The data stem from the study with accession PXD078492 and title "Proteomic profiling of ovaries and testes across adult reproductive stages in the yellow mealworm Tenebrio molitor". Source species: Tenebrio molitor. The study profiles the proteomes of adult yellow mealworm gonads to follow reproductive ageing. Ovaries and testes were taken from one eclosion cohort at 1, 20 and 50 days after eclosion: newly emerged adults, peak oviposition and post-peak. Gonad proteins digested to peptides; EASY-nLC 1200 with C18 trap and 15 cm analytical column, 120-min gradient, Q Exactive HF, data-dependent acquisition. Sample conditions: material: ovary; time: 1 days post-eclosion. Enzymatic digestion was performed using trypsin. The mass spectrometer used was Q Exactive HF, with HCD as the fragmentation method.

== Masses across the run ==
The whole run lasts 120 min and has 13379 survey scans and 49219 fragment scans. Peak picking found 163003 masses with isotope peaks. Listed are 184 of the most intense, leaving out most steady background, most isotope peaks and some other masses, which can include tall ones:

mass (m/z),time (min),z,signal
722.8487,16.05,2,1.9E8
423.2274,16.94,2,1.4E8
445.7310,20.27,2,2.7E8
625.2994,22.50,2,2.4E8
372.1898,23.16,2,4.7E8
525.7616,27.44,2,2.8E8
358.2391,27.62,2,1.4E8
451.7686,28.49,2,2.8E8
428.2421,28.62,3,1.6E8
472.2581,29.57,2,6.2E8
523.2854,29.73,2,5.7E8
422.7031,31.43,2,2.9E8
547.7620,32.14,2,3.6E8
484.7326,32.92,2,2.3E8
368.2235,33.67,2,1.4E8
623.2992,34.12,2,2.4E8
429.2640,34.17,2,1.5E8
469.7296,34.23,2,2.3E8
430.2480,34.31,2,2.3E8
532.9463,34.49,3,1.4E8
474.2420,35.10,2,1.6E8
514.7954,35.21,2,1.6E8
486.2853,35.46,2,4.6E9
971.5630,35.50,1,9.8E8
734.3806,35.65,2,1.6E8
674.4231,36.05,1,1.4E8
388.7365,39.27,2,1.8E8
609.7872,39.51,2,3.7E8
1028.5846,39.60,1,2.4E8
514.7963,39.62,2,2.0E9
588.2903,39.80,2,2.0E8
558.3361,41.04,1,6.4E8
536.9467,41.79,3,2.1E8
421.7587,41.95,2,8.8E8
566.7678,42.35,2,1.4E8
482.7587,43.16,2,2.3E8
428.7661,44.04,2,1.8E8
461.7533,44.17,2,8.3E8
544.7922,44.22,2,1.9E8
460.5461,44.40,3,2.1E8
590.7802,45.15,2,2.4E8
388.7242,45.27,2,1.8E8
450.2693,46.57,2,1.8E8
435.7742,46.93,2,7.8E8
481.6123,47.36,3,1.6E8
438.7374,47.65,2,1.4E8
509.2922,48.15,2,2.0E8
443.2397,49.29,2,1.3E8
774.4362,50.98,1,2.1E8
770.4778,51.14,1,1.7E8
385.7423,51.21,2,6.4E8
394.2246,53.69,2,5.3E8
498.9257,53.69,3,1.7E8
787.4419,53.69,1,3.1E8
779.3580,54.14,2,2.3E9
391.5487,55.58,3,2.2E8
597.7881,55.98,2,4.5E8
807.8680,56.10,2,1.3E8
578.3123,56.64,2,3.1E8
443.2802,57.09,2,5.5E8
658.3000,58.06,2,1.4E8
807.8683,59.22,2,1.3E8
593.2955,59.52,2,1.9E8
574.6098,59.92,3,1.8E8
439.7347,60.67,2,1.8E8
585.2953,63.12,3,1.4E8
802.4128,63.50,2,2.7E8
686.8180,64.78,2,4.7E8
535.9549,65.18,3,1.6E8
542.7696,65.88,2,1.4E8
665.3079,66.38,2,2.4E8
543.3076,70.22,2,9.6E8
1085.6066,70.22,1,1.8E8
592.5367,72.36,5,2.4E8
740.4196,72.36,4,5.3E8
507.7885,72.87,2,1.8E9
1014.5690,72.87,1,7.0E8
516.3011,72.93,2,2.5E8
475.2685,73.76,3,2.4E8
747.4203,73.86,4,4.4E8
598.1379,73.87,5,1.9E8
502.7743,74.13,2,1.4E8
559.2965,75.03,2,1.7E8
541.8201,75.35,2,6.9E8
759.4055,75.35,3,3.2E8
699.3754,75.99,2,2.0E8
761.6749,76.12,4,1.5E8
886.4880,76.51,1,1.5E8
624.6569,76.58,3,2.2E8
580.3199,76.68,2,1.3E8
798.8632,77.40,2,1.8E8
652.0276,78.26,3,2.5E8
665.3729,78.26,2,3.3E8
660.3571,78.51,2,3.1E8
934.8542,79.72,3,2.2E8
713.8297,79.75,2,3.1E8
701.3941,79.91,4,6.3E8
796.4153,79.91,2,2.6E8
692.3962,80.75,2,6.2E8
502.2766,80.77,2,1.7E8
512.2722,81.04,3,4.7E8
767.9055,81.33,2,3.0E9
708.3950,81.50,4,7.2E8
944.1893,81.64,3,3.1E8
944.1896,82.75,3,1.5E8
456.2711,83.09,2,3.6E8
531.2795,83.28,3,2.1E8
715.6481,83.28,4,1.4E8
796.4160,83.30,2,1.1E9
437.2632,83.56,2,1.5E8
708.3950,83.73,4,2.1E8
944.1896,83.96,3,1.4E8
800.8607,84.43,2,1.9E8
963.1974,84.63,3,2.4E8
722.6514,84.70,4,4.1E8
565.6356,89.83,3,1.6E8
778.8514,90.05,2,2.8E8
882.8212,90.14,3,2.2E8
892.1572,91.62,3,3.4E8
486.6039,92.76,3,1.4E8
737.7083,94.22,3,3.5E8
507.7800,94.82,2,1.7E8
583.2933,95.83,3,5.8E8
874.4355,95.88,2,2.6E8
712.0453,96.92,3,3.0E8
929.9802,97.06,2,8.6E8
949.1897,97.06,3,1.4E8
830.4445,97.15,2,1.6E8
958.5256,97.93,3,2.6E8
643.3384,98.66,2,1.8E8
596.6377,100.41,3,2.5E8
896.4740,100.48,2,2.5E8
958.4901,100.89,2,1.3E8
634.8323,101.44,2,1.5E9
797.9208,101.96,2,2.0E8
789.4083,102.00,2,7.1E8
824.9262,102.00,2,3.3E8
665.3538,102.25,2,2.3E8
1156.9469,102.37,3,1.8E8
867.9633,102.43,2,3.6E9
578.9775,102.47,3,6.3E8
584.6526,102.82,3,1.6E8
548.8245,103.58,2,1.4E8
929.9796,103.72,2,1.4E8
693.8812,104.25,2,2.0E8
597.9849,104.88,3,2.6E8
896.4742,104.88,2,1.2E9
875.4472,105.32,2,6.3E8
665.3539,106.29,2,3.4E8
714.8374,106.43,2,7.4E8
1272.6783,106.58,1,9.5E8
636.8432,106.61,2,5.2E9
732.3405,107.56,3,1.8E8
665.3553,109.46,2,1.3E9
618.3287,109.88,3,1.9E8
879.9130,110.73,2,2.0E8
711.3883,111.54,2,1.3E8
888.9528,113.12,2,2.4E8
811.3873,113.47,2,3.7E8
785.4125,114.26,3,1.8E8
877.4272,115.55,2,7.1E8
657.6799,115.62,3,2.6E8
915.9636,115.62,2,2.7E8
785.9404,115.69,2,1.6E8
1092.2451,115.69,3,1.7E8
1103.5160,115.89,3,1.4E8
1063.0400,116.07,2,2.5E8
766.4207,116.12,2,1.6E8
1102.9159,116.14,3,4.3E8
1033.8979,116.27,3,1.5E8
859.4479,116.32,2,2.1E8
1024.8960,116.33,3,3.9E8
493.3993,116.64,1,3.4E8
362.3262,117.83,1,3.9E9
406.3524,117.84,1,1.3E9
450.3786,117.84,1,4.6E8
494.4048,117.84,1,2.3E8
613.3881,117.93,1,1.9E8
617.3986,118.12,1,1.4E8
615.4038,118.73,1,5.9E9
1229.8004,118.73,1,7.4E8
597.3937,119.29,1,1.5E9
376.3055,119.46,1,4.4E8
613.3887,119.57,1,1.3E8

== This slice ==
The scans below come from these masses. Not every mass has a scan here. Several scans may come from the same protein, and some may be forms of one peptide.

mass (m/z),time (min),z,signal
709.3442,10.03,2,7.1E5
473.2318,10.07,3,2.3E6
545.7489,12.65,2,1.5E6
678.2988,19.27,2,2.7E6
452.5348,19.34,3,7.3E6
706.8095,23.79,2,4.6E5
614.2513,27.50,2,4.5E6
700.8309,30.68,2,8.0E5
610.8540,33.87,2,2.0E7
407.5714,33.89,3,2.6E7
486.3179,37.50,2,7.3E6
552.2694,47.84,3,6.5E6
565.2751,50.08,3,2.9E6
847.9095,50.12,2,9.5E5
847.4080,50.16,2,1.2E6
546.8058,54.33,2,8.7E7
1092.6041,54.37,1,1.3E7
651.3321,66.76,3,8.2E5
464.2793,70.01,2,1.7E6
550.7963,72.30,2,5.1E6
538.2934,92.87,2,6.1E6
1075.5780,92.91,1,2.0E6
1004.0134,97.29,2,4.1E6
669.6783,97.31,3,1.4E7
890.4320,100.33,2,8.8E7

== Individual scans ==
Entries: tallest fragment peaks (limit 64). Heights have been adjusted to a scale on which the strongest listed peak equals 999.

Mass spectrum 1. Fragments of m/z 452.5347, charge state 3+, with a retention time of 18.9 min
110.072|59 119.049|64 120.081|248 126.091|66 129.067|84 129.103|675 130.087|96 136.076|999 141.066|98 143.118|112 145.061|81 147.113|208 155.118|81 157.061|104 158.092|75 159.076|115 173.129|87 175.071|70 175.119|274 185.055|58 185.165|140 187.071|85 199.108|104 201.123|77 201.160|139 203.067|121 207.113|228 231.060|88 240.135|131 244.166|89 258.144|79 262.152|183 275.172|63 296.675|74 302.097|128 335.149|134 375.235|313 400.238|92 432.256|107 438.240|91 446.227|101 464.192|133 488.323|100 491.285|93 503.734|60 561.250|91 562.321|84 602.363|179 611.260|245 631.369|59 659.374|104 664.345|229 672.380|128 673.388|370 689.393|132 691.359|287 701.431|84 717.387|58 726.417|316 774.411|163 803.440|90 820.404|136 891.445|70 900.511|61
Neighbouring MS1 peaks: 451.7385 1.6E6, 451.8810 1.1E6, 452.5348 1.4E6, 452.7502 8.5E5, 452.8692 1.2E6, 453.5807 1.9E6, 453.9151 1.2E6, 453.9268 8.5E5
Assignment: YADDAEEQMRK (confidence 0.99)
Source protein: Cathepsin propeptide inhibitor domain-containing protein (GEV33_009597, A0A8J6HEX8)
Peak labels: 129.103 y1-H2O; 130.087 y1-NH3; 136.076 Y immonium; 147.113 y1; 207.113 a2; 446.227 y7²⁺; 503.734 y8²⁺; 561.250 y9²⁺; 562.321 y4; 691.359 y5; 820.404 y6; 891.445 y7

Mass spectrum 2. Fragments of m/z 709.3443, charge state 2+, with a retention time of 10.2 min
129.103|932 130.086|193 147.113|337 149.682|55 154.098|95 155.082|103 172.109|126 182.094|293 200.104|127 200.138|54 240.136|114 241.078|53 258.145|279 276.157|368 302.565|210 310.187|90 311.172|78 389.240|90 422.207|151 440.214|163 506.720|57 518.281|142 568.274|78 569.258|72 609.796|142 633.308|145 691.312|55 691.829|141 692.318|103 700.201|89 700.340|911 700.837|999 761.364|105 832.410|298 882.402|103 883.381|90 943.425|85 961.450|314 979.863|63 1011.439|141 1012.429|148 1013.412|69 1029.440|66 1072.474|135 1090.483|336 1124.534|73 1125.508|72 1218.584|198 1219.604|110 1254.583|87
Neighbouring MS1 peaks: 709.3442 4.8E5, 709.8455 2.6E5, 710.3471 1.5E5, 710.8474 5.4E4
Assignment: QAKEEAQDEIEK (confidence 0.99)
Source protein: Dolichol-phosphate mannosyltransferase subunit 1 (GEV33_010239, A0A8J6HF66)
Peak labels: 129.103 y1-H2O; 130.086 y1-NH3; 147.113 y1; 172.109 a2; 182.094 b2-H2O; 200.104 b2; 200.138 int. AK; 258.145 y2-H2O; 276.157 y2; 310.187 b3-H2O; 311.172 b3-NH3; 389.240 y3; 440.214 b4-NH3; 506.720 b9-NH3²⁺; 518.281 y4; 568.274 b5-H2O; 569.258 b5-NH3; 609.796 y10²⁺; 633.308 y5; 700.340 parent-H2O²⁺; 700.837 parent-NH3²⁺; 761.364 y6; 832.410 y7; 882.402 b8-H2O; 883.381 b8-NH3; 943.425 y8-H2O; 961.450 y8; 1011.439 b9-H2O; 1012.429 b9-NH3; 1029.440 b9; 1072.474 y9-H2O; 1090.483 y9; 1124.534 b10-H2O; 1125.508 b10-NH3; 1218.584 y10

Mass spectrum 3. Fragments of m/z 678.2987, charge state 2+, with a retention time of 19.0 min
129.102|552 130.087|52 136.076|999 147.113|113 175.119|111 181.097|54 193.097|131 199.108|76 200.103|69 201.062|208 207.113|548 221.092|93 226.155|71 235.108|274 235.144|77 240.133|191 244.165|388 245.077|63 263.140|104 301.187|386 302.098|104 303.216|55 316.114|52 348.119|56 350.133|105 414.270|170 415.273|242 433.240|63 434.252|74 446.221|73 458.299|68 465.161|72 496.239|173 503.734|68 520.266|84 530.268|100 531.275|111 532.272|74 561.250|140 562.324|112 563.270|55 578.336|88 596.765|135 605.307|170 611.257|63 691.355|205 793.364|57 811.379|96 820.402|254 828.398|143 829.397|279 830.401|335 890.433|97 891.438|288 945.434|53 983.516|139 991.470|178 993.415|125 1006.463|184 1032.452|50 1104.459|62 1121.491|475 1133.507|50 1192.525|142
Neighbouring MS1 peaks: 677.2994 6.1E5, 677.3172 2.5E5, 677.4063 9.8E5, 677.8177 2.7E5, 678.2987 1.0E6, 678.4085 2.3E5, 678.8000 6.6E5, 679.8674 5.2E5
Same neutral mass as scan 1, at another charge and at about the same time. Shared peaks include scan 1's y1, y5, y6, y7, y7²⁺, y8²⁺ and y9²⁺.
Assignment: YADDAEEQMRK (confidence 0.99)
Source protein: Cathepsin propeptide inhibitor domain-containing protein (GEV33_009597, A0A8J6HEX8)
Peak labels: 129.102 y1-H2O; 130.087 y1-NH3; 136.076 Y immonium; 147.113 y1; 207.113 a2; 235.108 b2; 302.098 int. ADD; 303.216 y2; 316.114 int. DAE; 350.133 b3; 434.252 y3; 446.221 y7²⁺; 465.161 b4; 503.734 y8²⁺; 561.250 y9²⁺; 596.765 y10²⁺; 691.355 y5; 820.402 y6; 891.438 y7; 1006.463 y8; 1104.459 y9-NH3; 1121.491 y9; 1192.525 y10

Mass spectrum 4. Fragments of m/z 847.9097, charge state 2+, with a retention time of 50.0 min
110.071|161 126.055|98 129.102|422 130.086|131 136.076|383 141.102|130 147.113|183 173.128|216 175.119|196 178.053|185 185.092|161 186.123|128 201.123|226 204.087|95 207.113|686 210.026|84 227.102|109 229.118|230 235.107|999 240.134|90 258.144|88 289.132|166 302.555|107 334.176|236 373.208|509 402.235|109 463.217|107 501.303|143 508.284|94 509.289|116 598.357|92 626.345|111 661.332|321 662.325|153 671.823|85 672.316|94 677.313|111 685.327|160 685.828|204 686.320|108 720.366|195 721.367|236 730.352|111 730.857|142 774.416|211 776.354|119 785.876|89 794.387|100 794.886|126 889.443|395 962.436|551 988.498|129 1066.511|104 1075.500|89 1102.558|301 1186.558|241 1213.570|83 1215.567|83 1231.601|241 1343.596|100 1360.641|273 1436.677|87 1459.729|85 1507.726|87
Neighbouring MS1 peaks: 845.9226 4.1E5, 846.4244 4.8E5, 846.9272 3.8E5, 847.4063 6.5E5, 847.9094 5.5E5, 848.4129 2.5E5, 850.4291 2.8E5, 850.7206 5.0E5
Assignment: AYVEENVDLC[Carbamidomethyl]KPEK picked at isotope +1 (confidence 0.99)
Source protein: Dolichol-phosphate mannosyltransferase subunit 1 (GEV33_010239, A0A8J6HF66)
Peak labels: 129.102 y1-H2O; 130.086 y1-NH3; 136.076 Y immonium; 147.113 y1; 201.123 int. VE-CO; 207.113 a2; 227.102 int. PE; 229.118 int. VE; 235.107 b2; 258.144 y2-H2O; 289.132 int. C[Carbamidomethyl]K; 334.176 b3; 373.208 y3; 463.217 b4; 501.303 y4; 661.332 y5; 671.823 y11-H2O²⁺; 672.316 y11-NH3²⁺; 730.352 y12²⁺; 730.857 y12²⁺ iso1; 774.416 y6; 889.443 y7; 1102.558 y9; 1231.601 y10; 1360.641 y11

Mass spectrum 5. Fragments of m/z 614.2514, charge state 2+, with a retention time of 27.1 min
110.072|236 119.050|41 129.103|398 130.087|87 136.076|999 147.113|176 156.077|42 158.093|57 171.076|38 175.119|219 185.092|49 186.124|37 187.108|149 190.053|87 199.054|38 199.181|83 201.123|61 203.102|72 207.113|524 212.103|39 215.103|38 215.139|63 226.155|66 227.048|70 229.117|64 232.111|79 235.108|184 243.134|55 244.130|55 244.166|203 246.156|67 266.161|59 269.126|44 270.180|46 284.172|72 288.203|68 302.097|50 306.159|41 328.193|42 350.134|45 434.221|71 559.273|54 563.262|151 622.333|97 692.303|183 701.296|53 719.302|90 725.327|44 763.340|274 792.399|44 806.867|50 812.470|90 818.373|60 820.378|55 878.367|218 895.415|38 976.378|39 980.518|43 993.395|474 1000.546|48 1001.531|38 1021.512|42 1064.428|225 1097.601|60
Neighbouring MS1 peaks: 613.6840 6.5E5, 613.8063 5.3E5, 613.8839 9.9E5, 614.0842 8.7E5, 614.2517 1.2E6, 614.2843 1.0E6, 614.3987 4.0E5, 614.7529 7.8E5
Relative to scan 1, this peptide measures about 128.09 Da lighter. Moved by the same mass: that scan's y4 to 434.221 (y3 here), y5 to 563.262 (y4 here), y6 to 692.303 (y5 here), y7 to 763.340 (y6 here).
Assignment: YADDAEEQMR (confidence 0.99)
Source protein: Cathepsin propeptide inhibitor domain-containing protein (GEV33_009597, A0A8J6HEX8)
Peak labels: 136.076 Y immonium; 158.093 y1-NH3; 175.119 y1; 207.113 a2; 235.108 b2; 302.097 int. ADD; 306.159 y2; 350.134 b3; 434.221 y3; 563.262 y4; 692.303 y5; 763.340 y6; 878.367 y7; 993.395 y8; 1064.428 y9

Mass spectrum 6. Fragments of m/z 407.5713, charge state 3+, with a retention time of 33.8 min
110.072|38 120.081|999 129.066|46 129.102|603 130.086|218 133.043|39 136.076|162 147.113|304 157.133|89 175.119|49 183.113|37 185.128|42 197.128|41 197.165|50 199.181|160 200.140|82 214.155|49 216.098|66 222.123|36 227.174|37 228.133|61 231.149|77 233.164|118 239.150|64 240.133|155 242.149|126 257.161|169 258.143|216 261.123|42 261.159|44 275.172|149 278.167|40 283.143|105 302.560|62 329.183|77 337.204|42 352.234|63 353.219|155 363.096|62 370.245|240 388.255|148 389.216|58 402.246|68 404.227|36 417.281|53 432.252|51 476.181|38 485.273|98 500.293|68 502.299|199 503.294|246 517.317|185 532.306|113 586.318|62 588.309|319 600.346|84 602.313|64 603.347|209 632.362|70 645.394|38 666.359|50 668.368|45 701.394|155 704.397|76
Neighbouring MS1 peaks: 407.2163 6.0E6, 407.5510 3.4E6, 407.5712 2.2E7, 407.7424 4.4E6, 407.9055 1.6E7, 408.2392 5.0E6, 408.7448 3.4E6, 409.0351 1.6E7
Assignment: KQLFTTNLQK (confidence 0.99)
Source protein: Cathepsin propeptide inhibitor domain-containing protein (GEV33_009597, A0A8J6HEX8)
Peak labels: 120.081 b2-H2O²⁺; 129.102 y1-H2O; 130.086 y1-NH3; 147.113 y1; 200.140 int. NL-CO; 214.155 int. QL-CO; 216.098 int. TN; 228.133 int. NL; 233.164 int. LF-CO; 239.150 b2-H2O; 240.133 b2-NH3; 242.149 int. QL; 257.161 b2; 258.143 y2-NH3; 261.159 int. LF; 275.172 y2; 329.183 int. TNL; 352.234 b3-H2O; 353.219 b3-NH3; 370.245 b3; 388.255 y3; 389.216 int. QLF; 485.273 y4-NH3; 500.293 b4-NH3; 502.299 y4; 517.317 b4; 586.318 y5-NH3; 600.346 b5-H2O; 603.347 y5; 701.394 b6-H2O; 704.397 y6

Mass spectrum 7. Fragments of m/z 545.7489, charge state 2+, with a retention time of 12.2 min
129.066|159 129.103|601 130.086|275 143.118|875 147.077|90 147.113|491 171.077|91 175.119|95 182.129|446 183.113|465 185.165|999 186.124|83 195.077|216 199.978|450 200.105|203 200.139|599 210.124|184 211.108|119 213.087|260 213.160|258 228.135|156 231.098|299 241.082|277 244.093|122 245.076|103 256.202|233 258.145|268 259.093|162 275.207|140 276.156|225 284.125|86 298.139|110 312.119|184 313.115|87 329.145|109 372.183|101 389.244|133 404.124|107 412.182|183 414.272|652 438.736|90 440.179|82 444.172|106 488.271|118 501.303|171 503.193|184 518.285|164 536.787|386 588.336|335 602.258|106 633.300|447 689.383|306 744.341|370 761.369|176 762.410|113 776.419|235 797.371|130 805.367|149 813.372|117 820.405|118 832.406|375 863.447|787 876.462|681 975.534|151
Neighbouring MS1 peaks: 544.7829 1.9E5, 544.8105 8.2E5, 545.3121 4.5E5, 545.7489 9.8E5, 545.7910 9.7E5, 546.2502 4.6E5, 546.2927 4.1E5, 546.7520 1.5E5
Against scan 2, this peptide measures about 327.19 Da lighter. The peaks in common include that scan's y1, y2, y3, y4, y6 and y7.
Assignment: EEAQDEIEK (confidence 0.99)
Source protein: Dolichol-phosphate mannosyltransferase subunit 1 (GEV33_010239, A0A8J6HF66)
Peak labels: 129.103 y1-H2O; 130.086 y1-NH3; 147.113 y1; 231.098 a2; 241.082 b2-H2O; 258.145 y2-H2O; 259.093 b2; 276.156 y2; 312.119 b3-H2O; 329.145 int. EAQ; 372.183 y6-H2O²⁺; 389.244 y3; 440.179 b4-H2O; 444.172 int. EAQD; 518.285 y4; 744.341 y6-NH3; 761.369 y6; 832.406 y7
Looks chimeric with: QVSSTSSPGLK/2 at m/z 545.79, with 228.135 b2; 414.272 y4; 501.303 y5; 588.336 y6; 689.383 y7; 776.419 y8; 863.447 y9

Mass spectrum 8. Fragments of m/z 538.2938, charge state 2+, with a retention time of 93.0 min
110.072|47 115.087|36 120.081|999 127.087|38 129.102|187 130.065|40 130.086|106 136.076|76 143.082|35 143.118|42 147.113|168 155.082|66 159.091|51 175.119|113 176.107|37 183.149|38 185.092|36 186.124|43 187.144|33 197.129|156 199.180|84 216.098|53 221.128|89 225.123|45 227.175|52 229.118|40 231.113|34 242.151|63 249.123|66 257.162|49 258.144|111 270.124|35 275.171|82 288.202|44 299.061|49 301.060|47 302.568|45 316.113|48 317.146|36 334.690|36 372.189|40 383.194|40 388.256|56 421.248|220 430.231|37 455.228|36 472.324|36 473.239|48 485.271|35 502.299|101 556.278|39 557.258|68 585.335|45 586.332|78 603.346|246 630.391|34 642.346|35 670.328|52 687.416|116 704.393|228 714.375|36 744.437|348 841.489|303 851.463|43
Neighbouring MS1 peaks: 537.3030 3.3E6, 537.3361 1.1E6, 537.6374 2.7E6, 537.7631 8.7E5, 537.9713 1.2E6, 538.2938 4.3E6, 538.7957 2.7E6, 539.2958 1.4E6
Compared with scan 6, the neutral mass is about 145.12 Da lighter. The peaks in common include scan 6's y1, y2, y3, y4, y5 and y6. Shifted by that mass: that scan's b3 to 225.123 (b2 here), b4 to 372.189 (b3 here).
Assignment: [Gln->pyro-Glu]-QLFTTNLQK (confidence 0.99)
Source protein: Cathepsin propeptide inhibitor domain-containing protein (GEV33_009597, A0A8J6HEX8)
Peak labels: 120.081 F immonium; 129.102 y1-H2O; 130.086 y1-NH3; 147.113 y1; 197.129 a2; 216.098 int. TN; 221.128 int. FT-CO; 225.123 b2; 231.113 int. FT-H2O; 242.151 int. LQ; 249.123 int. FT; 257.162 y2-H2O; 258.144 y2-NH3; 275.171 y2; 317.146 int. TTN; 372.189 b3; 388.256 y3; 430.231 int. TTNL; 455.228 b4-H2O; 473.239 b4; 485.271 y4-NH3; 502.299 y4; 556.278 b5-H2O; 557.258 b5-NH3; 585.335 y5-H2O; 603.346 y5; 704.393 y6; 851.463 y7

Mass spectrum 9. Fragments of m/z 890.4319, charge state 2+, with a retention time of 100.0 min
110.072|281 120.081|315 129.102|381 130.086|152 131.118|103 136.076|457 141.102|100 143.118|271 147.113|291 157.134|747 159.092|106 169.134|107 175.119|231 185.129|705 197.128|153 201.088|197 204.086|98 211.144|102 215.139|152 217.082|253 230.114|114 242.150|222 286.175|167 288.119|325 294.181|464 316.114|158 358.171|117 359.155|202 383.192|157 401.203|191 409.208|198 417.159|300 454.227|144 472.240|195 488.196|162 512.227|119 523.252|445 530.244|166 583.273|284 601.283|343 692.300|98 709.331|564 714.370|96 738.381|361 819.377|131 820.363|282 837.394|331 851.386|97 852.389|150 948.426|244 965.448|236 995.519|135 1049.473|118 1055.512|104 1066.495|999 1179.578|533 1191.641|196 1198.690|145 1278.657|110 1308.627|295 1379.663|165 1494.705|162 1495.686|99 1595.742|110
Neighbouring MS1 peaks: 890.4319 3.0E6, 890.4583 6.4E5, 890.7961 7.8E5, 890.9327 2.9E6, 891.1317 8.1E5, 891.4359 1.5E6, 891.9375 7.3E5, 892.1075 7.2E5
Assignment: ALTDAEITQQWNDFK (confidence 0.99)
Source protein: Cathepsin propeptide inhibitor domain-containing protein (GEV33_009597, A0A8J6HEX8)
Peak labels: 120.081 F immonium; 129.102 y1-H2O; 130.086 y1-NH3; 147.113 y1; 157.134 a2; 159.092 W immonium; 185.129 b2; 197.128 int. LT-H2O; 201.088 int. AE; 215.139 int. LT; 217.082 int. TD; 230.114 int. TQ; 286.175 b3; 288.119 int. TDA; 294.181 y2; 316.114 int. DAE; 358.171 int. TQQ; 383.192 b4-H2O; 401.203 b4; 409.208 y3; 417.159 int. TDAE; 454.227 b5-H2O; 472.240 b5; 523.252 y4; 583.273 b6-H2O; 601.283 b6; 692.300 y5-NH3; 709.331 y5; 714.370 b7; 819.377 y6-H2O; 820.363 y6-NH3; 837.394 y6; 948.426 y7-NH3; 965.448 y7; 1049.473 y8-NH3; 1066.495 y8; 1179.578 y9; 1308.627 y10; 1379.663 y11; 1595.742 y13

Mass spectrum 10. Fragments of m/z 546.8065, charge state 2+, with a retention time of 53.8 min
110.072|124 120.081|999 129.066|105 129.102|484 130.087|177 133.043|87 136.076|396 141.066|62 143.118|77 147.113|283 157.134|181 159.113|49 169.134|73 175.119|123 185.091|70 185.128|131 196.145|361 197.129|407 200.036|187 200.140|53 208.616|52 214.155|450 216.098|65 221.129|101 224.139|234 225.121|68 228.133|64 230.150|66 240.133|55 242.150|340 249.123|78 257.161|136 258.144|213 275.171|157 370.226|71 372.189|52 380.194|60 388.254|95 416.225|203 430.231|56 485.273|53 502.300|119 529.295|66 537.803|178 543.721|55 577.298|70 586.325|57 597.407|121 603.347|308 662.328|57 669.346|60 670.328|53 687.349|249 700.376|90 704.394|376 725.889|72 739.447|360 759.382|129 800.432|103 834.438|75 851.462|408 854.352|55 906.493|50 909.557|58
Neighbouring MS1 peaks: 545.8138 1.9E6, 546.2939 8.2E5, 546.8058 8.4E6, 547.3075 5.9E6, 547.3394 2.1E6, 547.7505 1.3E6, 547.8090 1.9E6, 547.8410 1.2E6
Relative to scan 8, the neutral mass is about 17.03 Da heavier. Shared peaks include that scan's y1, y2, y3, y4, y5, y6 and y7. Moved by the same mass: that scan's b2 to 242.150.
Assignment: QLFTTNLQK (confidence 0.99)
Source protein: Cathepsin propeptide inhibitor domain-containing protein (GEV33_009597, A0A8J6HEX8)
Peak labels: 120.081 F immonium; 129.102 y1-H2O; 130.087 y1-NH3; 147.113 y1; 200.140 int. NL-CO; 214.155 a2; 216.098 int. TN; 221.129 int. FT-CO; 224.139 b2-H2O; 225.121 b2-NH3; 228.133 int. NL; 242.150 b2; 249.123 int. FT; 257.161 y2-H2O; 258.144 y2-NH3; 275.171 y2; 372.189 b3-NH3; 388.254 y3; 430.231 int. TTNL; 485.273 y4-NH3; 502.300 y4; 537.803 parent-H2O²⁺; 586.325 y5-NH3; 603.347 y5; 687.349 b6-H2O; 704.394 y6; 800.432 b7-H2O; 834.438 y7-NH3; 851.462 y7

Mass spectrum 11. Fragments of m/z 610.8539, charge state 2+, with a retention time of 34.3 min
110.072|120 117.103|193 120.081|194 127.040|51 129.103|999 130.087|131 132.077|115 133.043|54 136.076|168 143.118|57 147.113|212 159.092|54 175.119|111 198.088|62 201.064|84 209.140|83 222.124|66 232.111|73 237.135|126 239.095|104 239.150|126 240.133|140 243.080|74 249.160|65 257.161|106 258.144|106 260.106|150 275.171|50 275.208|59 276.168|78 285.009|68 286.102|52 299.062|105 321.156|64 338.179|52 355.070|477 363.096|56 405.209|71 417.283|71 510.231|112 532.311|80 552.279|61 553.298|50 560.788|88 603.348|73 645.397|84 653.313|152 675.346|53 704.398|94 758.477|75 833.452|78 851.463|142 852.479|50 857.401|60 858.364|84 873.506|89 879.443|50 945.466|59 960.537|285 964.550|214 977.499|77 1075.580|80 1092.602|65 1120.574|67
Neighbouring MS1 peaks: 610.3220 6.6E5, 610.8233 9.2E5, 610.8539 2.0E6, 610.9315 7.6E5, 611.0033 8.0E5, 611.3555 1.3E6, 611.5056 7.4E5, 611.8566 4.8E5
Same neutral mass as scan 6, at another charge and at about the same time. Recurring here: that scan's b2, y1, y2, y5 and y6.
Assignment: KQLFTTNLQK (confidence 0.99)
Source protein: Cathepsin propeptide inhibitor domain-containing protein (GEV33_009597, A0A8J6HEX8)
Peak labels: 120.081 F immonium; 129.103 y1-H2O; 130.087 y1-NH3; 147.113 y1; 239.150 b2-H2O; 240.133 b2-NH3; 257.161 b2; 258.144 y2-NH3; 275.171 y2; 603.348 y5; 704.398 y6; 833.452 b7; 851.463 y7; 964.550 y8; 1075.580 y9-NH3; 1092.602 y9
Looks chimeric with: VC[Carbamidomethyl]SDLIDAAKK/2 at m/z 610.32, with 260.106 b2; 275.208 y2; 417.283 y4; 532.311 y5; 645.397 y6; 758.477 y7; 873.506 y8; 960.537 y9; 1120.574 y10

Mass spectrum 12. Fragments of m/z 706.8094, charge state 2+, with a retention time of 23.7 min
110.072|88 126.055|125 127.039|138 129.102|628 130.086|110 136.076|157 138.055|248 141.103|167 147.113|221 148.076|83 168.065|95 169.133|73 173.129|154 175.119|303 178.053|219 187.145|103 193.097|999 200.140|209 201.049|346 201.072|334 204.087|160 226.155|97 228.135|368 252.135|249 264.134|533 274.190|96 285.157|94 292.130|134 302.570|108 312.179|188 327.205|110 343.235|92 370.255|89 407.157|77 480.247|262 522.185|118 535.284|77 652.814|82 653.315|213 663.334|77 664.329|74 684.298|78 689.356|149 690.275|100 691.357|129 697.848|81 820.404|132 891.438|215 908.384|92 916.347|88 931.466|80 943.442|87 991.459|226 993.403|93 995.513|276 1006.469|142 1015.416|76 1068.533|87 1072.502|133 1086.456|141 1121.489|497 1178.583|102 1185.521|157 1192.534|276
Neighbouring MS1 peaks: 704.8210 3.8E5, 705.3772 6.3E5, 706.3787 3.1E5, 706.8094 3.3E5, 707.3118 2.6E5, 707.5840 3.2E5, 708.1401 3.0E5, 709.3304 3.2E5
Relative to scan 3, this peptide measures about 57.02 Da heavier. The peaks in common include that scan's y1, y5, y6, y7, y8, y9 and y10. Moved by the same mass: that scan's b2 to 292.130, b3 to 407.157, b4 to 522.185.
Assignment: [Carbamidomethyl]-YADDAEEQMRK (confidence 0.80); something else (confidence 0.20)
Source protein: Cathepsin propeptide inhibitor domain-containing protein (GEV33_009597, A0A8J6HEX8), if the peptide is right
Peak labels: 129.102 y1-H2O; 130.086 y1-NH3; 136.076 Y immonium; 147.113 y1; 193.097 a1; 264.134 a2; 292.130 b2; 407.157 b3; 522.185 b4; 691.357 y5; 820.404 y6; 891.438 y7; 1006.469 y8; 1121.489 y9; 1192.534 y10

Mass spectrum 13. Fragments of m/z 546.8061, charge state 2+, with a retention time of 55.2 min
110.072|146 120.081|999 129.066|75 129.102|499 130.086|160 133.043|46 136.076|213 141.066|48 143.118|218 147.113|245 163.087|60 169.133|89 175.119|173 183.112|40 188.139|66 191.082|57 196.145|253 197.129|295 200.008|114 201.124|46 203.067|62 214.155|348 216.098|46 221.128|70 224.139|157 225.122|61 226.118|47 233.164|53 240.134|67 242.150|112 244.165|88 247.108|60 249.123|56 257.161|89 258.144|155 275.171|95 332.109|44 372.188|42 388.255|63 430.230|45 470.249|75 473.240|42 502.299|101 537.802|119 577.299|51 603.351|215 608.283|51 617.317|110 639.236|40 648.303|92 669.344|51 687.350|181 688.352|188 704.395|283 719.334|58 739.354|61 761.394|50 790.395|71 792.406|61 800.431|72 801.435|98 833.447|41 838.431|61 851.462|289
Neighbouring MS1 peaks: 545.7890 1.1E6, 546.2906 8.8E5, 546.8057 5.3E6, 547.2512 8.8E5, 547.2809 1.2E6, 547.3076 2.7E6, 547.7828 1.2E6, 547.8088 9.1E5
The same precursor as scan 10. The peaks in common include scan 10's b2, y1, y2, y3, y4, y5, y6 and y7.
Assignment: QLFTTNLQK (confidence 0.99)
Source protein: Cathepsin propeptide inhibitor domain-containing protein (GEV33_009597, A0A8J6HEX8)
Peak labels: 120.081 F immonium; 129.102 y1-H2O; 130.086 y1-NH3; 147.113 y1; 214.155 a2; 216.098 int. TN; 221.128 int. FT-CO; 224.139 b2-H2O; 225.122 b2-NH3; 242.150 b2; 249.123 int. FT; 257.161 y2-H2O; 258.144 y2-NH3; 275.171 y2; 372.188 b3-NH3; 388.255 y3; 430.230 int. TTNL; 473.240 b4-NH3; 502.299 y4; 537.802 parent-H2O²⁺; 603.351 y5; 687.350 b6-H2O; 704.395 y6; 800.431 b7-H2O; 833.447 y7-H2O; 851.462 y7

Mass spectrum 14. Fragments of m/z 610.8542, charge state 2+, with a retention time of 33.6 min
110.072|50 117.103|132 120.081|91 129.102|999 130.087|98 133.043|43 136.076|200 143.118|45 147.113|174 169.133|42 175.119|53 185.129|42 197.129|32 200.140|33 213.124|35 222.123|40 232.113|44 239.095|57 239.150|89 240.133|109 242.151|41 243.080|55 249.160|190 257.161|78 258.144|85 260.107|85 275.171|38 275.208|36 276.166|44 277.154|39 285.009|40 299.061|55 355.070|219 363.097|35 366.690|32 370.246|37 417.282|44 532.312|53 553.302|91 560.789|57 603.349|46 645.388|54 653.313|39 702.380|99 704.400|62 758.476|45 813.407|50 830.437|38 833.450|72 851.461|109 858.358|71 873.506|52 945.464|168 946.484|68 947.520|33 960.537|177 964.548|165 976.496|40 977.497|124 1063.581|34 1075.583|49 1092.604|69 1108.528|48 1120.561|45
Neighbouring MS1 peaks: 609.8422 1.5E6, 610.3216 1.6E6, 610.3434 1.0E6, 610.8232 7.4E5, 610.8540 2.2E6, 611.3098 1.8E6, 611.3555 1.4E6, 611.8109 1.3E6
The same precursor as scan 11. The peaks in common include that scan's b7, y1, y2, y5, y6, y7, y8 and y9.
Assignment: KQLFTTNLQK (confidence 0.99)
Source protein: Cathepsin propeptide inhibitor domain-containing protein (GEV33_009597, A0A8J6HEX8)
Peak labels: 120.081 F immonium; 129.102 y1-H2O; 130.087 y1-NH3; 147.113 y1; 239.150 b2-H2O; 240.133 b2-NH3; 257.161 b2; 258.144 y2-NH3; 275.171 y2; 370.246 b3; 603.349 y5; 702.380 b6-NH3; 704.400 y6; 833.450 b7; 851.461 y7; 947.520 y8-NH3; 964.548 y8; 1075.583 y9-NH3; 1092.604 y9

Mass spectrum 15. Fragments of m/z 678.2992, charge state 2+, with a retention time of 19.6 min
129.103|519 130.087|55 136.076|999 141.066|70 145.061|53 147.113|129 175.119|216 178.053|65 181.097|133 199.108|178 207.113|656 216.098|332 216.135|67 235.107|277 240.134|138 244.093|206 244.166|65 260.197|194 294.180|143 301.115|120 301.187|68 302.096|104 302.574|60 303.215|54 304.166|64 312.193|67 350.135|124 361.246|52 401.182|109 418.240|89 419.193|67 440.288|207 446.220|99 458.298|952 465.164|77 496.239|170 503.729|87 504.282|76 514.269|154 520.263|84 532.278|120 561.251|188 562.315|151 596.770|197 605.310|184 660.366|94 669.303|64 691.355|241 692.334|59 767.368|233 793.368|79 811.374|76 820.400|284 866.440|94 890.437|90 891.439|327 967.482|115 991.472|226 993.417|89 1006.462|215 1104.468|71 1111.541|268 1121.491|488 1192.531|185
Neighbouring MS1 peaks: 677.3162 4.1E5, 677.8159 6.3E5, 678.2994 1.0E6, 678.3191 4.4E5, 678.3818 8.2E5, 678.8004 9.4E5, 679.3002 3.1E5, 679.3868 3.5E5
Same precursor as scan 3. The peaks in common include scan 3's y7, y7²⁺, y8, y8²⁺, y9, y9²⁺, y10 and y10²⁺.
Assignment: YADDAEEQMRK (confidence 0.99)
Source protein: Cathepsin propeptide inhibitor domain-containing protein (GEV33_009597, A0A8J6HEX8)
Peak labels: 129.103 y1-H2O; 130.087 y1-NH3; 136.076 Y immonium; 147.113 y1; 207.113 a2; 235.107 b2; 303.215 y2; 350.135 b3; 446.220 y7²⁺; 465.164 b4; 503.729 y8²⁺; 561.251 y9²⁺; 562.315 y4; 596.770 y10²⁺; 669.303 parent-H2O²⁺; 691.355 y5; 820.400 y6; 891.439 y7; 1006.462 y8; 1104.468 y9-NH3; 1121.491 y9; 1192.531 y10

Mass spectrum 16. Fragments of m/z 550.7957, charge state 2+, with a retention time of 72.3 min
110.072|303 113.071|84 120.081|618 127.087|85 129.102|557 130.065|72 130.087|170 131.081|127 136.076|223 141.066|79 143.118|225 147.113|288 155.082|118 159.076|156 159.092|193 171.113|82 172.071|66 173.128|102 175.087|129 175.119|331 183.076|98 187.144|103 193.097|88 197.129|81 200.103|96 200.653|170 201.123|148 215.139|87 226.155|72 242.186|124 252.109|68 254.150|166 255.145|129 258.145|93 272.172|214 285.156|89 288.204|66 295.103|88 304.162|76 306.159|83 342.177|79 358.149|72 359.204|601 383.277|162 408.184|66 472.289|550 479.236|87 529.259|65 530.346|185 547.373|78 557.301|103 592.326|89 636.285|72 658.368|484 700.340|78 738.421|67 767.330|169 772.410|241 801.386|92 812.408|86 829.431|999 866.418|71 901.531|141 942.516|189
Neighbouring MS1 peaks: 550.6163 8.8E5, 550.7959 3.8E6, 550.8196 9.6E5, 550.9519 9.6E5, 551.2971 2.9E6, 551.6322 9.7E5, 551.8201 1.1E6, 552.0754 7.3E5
Assignment: GTLGNWISPR (confidence 0.99)
Source protein: Dolichol-phosphate mannosyltransferase subunit 1 (GEV33_010239, A0A8J6HF66)
Peak labels: 131.081 a2; 141.066 b2-H2O; 143.118 int. LG-CO; 159.076 b2; 159.092 W immonium; 171.113 int. LG; 172.071 int. GN; 173.128 int. IS-CO; 175.119 y1; 187.144 int. TL-CO; 197.129 int. TL-H2O; 201.123 int. IS; 215.139 int. TL; 254.150 b3-H2O; 255.145 y2-NH3; 272.172 y2; 285.156 int. LGN; 342.177 y3-NH3; 358.149 int. GNW; 359.204 y3; 472.289 y4; 658.368 y5; 772.410 y6; 942.516 y8

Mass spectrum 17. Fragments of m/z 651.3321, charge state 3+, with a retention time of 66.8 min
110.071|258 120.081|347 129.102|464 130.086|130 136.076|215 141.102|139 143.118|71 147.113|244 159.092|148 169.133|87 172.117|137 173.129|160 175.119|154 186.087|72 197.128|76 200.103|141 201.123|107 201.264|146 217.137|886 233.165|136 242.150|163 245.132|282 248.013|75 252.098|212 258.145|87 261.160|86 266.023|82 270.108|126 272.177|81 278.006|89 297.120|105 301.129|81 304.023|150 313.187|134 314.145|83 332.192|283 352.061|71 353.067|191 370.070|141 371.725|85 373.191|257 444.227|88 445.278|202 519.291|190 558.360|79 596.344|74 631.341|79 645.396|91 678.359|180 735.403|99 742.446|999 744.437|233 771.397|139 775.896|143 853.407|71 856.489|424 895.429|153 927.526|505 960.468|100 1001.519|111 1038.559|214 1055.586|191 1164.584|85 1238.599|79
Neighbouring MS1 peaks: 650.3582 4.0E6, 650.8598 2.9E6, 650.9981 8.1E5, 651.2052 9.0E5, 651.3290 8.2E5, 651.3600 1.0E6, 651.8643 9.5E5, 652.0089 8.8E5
Assignment: unidentified
Seems to contain ions of: MLQANPSLLGQK/2 at m/z 650.36, with 147.113 y1; 245.132 b2; 332.192 y3; 373.191 b3; 444.227 b4; 445.278 y4; 558.360 y5; 645.396 y6; 742.446 y7; 856.489 y8; 927.526 y9; 1055.586 y10

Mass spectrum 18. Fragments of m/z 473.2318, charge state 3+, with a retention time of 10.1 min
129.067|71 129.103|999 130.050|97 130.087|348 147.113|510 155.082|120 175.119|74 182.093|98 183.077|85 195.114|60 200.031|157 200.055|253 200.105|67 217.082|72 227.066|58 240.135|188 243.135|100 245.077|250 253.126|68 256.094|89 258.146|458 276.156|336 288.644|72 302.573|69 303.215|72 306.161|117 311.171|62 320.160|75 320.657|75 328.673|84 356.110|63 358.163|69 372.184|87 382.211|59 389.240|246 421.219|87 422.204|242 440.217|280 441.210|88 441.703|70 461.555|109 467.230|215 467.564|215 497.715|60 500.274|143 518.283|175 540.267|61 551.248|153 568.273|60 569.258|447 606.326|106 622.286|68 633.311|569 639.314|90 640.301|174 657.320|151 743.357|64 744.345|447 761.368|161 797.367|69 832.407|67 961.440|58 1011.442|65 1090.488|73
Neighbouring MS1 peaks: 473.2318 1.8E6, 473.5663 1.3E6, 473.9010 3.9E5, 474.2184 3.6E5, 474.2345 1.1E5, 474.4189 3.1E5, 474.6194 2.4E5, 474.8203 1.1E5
Same neutral mass as scan 2, at another charge and at about the same time. Shared peaks include that scan's y1, y2, y3, y4, y5, y6, y7 and y9.
Assignment: QAKEEAQDEIEK (confidence 0.99)
Source protein: Dolichol-phosphate mannosyltransferase subunit 1 (GEV33_010239, A0A8J6HF66)
Peak labels: 129.103 y1-H2O; 130.087 y1-NH3; 147.113 y1; 182.093 b2-H2O; 183.077 b2-NH3; 200.105 b2; 217.082 int. DE-CO; 227.066 int. DE-H2O; 243.135 int. EI; 245.077 int. DE; 258.146 y2-H2O; 276.156 y2; 311.171 b3-NH3; 320.160 b6-H2O²⁺; 358.163 int. DEI; 372.184 y6-H2O²⁺; 389.240 y3; 440.217 b4-NH3; 441.703 b8-H2O²⁺; 467.230 parent-H2O³⁺; 467.564 parent-H2O³⁺ iso1; 500.274 y4-H2O; 518.283 y4; 568.273 b5-H2O; 569.258 b5-NH3; 633.311 y5; 639.314 b6-H2O; 640.301 b6-NH3; 657.320 b6; 743.357 y6-H2O; 744.345 y6-NH3; 761.368 y6; 832.407 y7; 1011.442 b9-H2O; 1090.488 y9

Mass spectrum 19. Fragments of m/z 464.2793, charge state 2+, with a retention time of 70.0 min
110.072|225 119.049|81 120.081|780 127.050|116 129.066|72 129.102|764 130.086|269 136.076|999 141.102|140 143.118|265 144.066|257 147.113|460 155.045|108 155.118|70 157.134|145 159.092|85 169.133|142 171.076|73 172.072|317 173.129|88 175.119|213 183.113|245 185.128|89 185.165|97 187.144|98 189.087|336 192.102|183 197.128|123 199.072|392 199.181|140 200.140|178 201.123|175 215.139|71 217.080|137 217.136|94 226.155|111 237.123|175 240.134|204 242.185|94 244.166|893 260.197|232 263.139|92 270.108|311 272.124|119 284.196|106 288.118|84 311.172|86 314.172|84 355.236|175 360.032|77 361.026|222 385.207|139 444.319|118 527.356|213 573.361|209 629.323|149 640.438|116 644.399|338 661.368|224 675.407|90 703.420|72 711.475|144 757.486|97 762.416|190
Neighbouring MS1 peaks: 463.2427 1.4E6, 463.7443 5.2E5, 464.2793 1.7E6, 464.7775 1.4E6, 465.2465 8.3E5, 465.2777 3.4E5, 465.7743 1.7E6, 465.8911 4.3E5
Assignment: DTAIGLIPK (confidence 0.85); something else (confidence 0.15)
Source protein: Dolichol-phosphate mannosyltransferase subunit 1 (GEV33_010239, A0A8J6HF66)
Peak labels: 129.102 y1-H2O; 130.086 y1-NH3; 147.113 y1; 189.087 a2; 199.072 b2-H2O; 217.080 b2; 226.155 y2-H2O; 244.166 y2; 270.108 b3-H2O; 284.196 int. IGL; 288.118 b3; 355.236 int. AIGL; 527.356 y5; 640.438 y6; 711.475 y7

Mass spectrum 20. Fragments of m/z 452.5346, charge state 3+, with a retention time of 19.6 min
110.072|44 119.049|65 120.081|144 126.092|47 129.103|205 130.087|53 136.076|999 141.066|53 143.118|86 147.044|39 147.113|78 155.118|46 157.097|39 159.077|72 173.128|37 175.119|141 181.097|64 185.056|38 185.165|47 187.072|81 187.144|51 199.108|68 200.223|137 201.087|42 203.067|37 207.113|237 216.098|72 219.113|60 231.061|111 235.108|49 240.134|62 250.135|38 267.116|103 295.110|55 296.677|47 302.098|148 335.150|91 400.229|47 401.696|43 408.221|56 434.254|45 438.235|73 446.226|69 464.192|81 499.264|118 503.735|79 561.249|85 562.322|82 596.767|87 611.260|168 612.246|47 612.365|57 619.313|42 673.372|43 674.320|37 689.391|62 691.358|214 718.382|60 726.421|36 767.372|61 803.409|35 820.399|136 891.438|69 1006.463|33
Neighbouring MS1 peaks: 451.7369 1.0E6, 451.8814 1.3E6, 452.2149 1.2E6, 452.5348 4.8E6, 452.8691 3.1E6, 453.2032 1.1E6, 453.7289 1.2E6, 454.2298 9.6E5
Same precursor as scan 1. Recurring here: that scan's y1, y5, y6, y7, y7²⁺, y8²⁺ and y9²⁺.
Assignment: YADDAEEQMRK (confidence 0.99)
Source protein: Cathepsin propeptide inhibitor domain-containing protein (GEV33_009597, A0A8J6HEX8)
Peak labels: 129.103 y1-H2O; 130.087 y1-NH3; 136.076 Y immonium; 147.113 y1; 159.077 int. AD-CO; 187.072 int. AD; 201.087 int. AE; 203.067 int. DD-CO; 207.113 a2; 231.061 int. DD; 235.108 b2; 302.098 int. ADD; 401.696 y6-H2O²⁺; 434.254 y3; 446.226 y7²⁺; 503.735 y8²⁺; 561.249 y9²⁺; 596.767 y10²⁺; 691.358 y5; 820.399 y6; 891.438 y7; 1006.463 y8

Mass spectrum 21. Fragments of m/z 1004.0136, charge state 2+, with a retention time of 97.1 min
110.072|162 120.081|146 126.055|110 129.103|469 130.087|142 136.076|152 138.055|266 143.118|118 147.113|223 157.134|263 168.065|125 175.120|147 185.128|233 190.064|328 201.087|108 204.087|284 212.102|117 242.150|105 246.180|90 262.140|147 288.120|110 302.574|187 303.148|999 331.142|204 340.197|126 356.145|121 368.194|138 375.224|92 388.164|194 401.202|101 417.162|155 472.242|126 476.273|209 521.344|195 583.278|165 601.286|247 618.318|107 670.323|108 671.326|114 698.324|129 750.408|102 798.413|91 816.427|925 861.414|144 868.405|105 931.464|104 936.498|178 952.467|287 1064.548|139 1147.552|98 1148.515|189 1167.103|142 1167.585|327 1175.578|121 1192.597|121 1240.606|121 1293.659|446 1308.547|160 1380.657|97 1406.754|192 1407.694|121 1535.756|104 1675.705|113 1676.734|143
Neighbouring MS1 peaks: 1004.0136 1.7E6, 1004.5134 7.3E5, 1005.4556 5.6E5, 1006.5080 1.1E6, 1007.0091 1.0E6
Relative to scan 9, the neutral mass is about 227.16 Da heavier. Recurring here: that scan's b2, b4, b5, b6 and y1. Shifted by that mass: scan 9's y2 to 521.344 (y4 here), y4 to 750.408 (y6 here), y5 to 936.498 (y7 here), y6 to 1064.548 (y8 here), y7 to 1192.597 (y9 here).
Assignment: ALTDAEITQQWNDFKVK (confidence 0.99)
Source protein: Cathepsin propeptide inhibitor domain-containing protein (GEV33_009597, A0A8J6HEX8)
Peak labels: 120.081 F immonium; 129.103 y1-H2O; 130.087 y1-NH3; 147.113 y1; 157.134 a2; 185.128 b2; 246.180 y2; 288.120 int. TDA; 401.202 b4; 417.162 int. TDAE; 472.242 b5; 521.344 y4; 583.278 b6-H2O; 601.286 b6; 750.408 y6; 861.414 y14²⁺; 936.498 y7; 1064.548 y8; 1175.578 y9-NH3; 1192.597 y9; 1240.606 b11-NH3; 1293.659 y10; 1406.754 y11; 1535.756 y12

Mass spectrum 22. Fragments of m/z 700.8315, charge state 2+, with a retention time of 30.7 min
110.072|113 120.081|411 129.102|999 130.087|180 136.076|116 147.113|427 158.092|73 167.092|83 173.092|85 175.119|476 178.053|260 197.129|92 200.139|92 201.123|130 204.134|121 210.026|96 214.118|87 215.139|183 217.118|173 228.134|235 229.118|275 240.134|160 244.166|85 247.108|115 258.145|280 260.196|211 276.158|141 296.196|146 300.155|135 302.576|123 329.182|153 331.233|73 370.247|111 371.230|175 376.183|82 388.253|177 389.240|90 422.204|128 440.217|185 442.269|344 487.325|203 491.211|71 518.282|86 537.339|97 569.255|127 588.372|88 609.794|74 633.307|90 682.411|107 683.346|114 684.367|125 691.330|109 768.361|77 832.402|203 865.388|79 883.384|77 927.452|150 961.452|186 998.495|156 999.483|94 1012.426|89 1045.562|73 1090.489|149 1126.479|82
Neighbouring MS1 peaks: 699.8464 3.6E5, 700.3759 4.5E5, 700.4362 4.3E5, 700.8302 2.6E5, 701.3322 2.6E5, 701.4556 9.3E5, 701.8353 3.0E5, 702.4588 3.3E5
Relative to scan 18, this peptide measures about 17.03 Da lighter. Shared peaks include that scan's y1, y2, y3, y4, y5, y7 and y9.
Assignment: [Gln->pyro-Glu]-QAKEEAQDEIEK (confidence 0.99)
Source protein: Dolichol-phosphate mannosyltransferase subunit 1 (GEV33_010239, A0A8J6HF66)
Peak labels: 129.102 y1-H2O; 130.087 y1-NH3; 147.113 y1; 258.145 y2-H2O; 276.158 y2; 329.182 int. AKE; 371.230 y3-H2O; 389.240 y3; 422.204 b4-H2O; 440.217 b4; 518.282 y4; 569.255 b5; 609.794 y10²⁺; 633.307 y5; 768.361 b7; 832.402 y7; 883.384 b8; 961.452 y8; 1012.426 b9; 1090.489 y9

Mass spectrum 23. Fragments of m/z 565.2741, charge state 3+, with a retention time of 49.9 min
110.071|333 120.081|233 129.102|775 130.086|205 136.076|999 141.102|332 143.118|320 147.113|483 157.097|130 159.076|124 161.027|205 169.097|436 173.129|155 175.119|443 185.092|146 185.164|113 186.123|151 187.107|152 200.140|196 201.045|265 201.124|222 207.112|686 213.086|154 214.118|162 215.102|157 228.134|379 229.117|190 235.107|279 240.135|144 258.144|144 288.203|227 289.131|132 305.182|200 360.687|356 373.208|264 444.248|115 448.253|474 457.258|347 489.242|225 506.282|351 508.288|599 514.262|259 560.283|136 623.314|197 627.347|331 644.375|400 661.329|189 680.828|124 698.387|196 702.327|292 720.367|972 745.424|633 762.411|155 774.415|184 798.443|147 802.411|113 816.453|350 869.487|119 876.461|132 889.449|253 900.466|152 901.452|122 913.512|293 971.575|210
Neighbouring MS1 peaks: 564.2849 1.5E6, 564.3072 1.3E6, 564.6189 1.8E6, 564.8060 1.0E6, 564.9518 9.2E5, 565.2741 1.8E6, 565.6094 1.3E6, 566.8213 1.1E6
Assignment: AYVEENVDLC[Carbamidomethyl]KPEK (confidence 0.99)
Source protein: Dolichol-phosphate mannosyltransferase subunit 1 (GEV33_010239, A0A8J6HF66)
Peak labels: 129.102 y1-H2O; 130.086 y1-NH3; 136.076 Y immonium; 147.113 y1; 187.107 y3²⁺; 207.112 a2; 235.107 b2; 258.144 y2-H2O; 373.208 y3; 661.329 y5; 680.828 y11²⁺; 774.415 y6; 889.449 y7

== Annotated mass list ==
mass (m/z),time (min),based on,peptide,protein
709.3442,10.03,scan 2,QAKEEAQDEIEK,Dolichol-phosphate mannosyltransferase subunit 1 (A0A8J6HF66)
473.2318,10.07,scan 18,QAKEEAQDEIEK,Dolichol-phosphate mannosyltransferase subunit 1 (A0A8J6HF66)
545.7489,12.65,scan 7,EEAQDEIEK,Dolichol-phosphate mannosyltransferase subunit 1 (A0A8J6HF66)
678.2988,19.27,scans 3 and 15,YADDAEEQMRK,Cathepsin propeptide inhibitor domain-containing protein (A0A8J6HEX8)
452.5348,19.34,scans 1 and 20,YADDAEEQMRK,Cathepsin propeptide inhibitor domain-containing protein (A0A8J6HEX8)
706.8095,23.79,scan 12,[Carbamidomethyl]-YADDAEEQMRK (uncertain),"Cathepsin propeptide inhibitor domain-containing protein (A0A8J6HEX8), if the peptide is right"
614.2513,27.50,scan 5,YADDAEEQMR,Cathepsin propeptide inhibitor domain-containing protein (A0A8J6HEX8)
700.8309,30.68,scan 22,[Gln->pyro-Glu]-QAKEEAQDEIEK,Dolichol-phosphate mannosyltransferase subunit 1 (A0A8J6HF66)
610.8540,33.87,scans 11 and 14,KQLFTTNLQK,Cathepsin propeptide inhibitor domain-containing protein (A0A8J6HEX8)
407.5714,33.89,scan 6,KQLFTTNLQK,Cathepsin propeptide inhibitor domain-containing protein (A0A8J6HEX8)
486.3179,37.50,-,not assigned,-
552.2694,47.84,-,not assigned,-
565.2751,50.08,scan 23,AYVEENVDLC[Carbamidomethyl]KPEK,Dolichol-phosphate mannosyltransferase subunit 1 (A0A8J6HF66)
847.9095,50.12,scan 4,AYVEENVDLC[Carbamidomethyl]KPEK picked at isotope +1,Dolichol-phosphate mannosyltransferase subunit 1 (A0A8J6HF66)
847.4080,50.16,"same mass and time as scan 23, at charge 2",AYVEENVDLC[Carbamidomethyl]KPEK,Dolichol-phosphate mannosyltransferase subunit 1 (A0A8J6HF66)
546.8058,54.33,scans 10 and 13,QLFTTNLQK,Cathepsin propeptide inhibitor domain-containing protein (A0A8J6HEX8)
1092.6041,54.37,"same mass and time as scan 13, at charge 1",QLFTTNLQK,Cathepsin propeptide inhibitor domain-containing protein (A0A8J6HEX8)
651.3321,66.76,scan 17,not assigned,-
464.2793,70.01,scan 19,DTAIGLIPK,Dolichol-phosphate mannosyltransferase subunit 1 (A0A8J6HF66)
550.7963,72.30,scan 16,GTLGNWISPR,Dolichol-phosphate mannosyltransferase subunit 1 (A0A8J6HF66)
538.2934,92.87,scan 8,[Gln->pyro-Glu]-QLFTTNLQK,Cathepsin propeptide inhibitor domain-containing protein (A0A8J6HEX8)
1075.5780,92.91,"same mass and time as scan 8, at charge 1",[Gln->pyro-Glu]-QLFTTNLQK,Cathepsin propeptide inhibitor domain-containing protein (A0A8J6HEX8)
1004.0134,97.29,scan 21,ALTDAEITQQWNDFKVK,Cathepsin propeptide inhibitor domain-containing protein (A0A8J6HEX8)
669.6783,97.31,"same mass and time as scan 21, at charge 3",ALTDAEITQQWNDFKVK,Cathepsin propeptide inhibitor domain-containing protein (A0A8J6HEX8)
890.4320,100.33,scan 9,ALTDAEITQQWNDFK,Cathepsin propeptide inhibitor domain-containing protein (A0A8J6HEX8)

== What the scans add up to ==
- Scans 1, 3, 5, 6, 8, 9, 10, 11, 13, 14, 15, 20 and 21: 6 peptides of Cathepsin propeptide inhibitor domain-containing protein (GEV33_009597, A0A8J6HEX8). These scans cover residues 17-33 and 38-57 of its 100 residues. Scan 12 may belong here too.
- Scans 2, 4, 7, 16, 18, 19, 22 and 23: 5 peptides of Dolichol-phosphate mannosyltransferase subunit 1 (GEV33_010239, A0A8J6HF66). These scans cover residues 53-66, 136-145, 577-585 and 874-885 of its 1100 residues.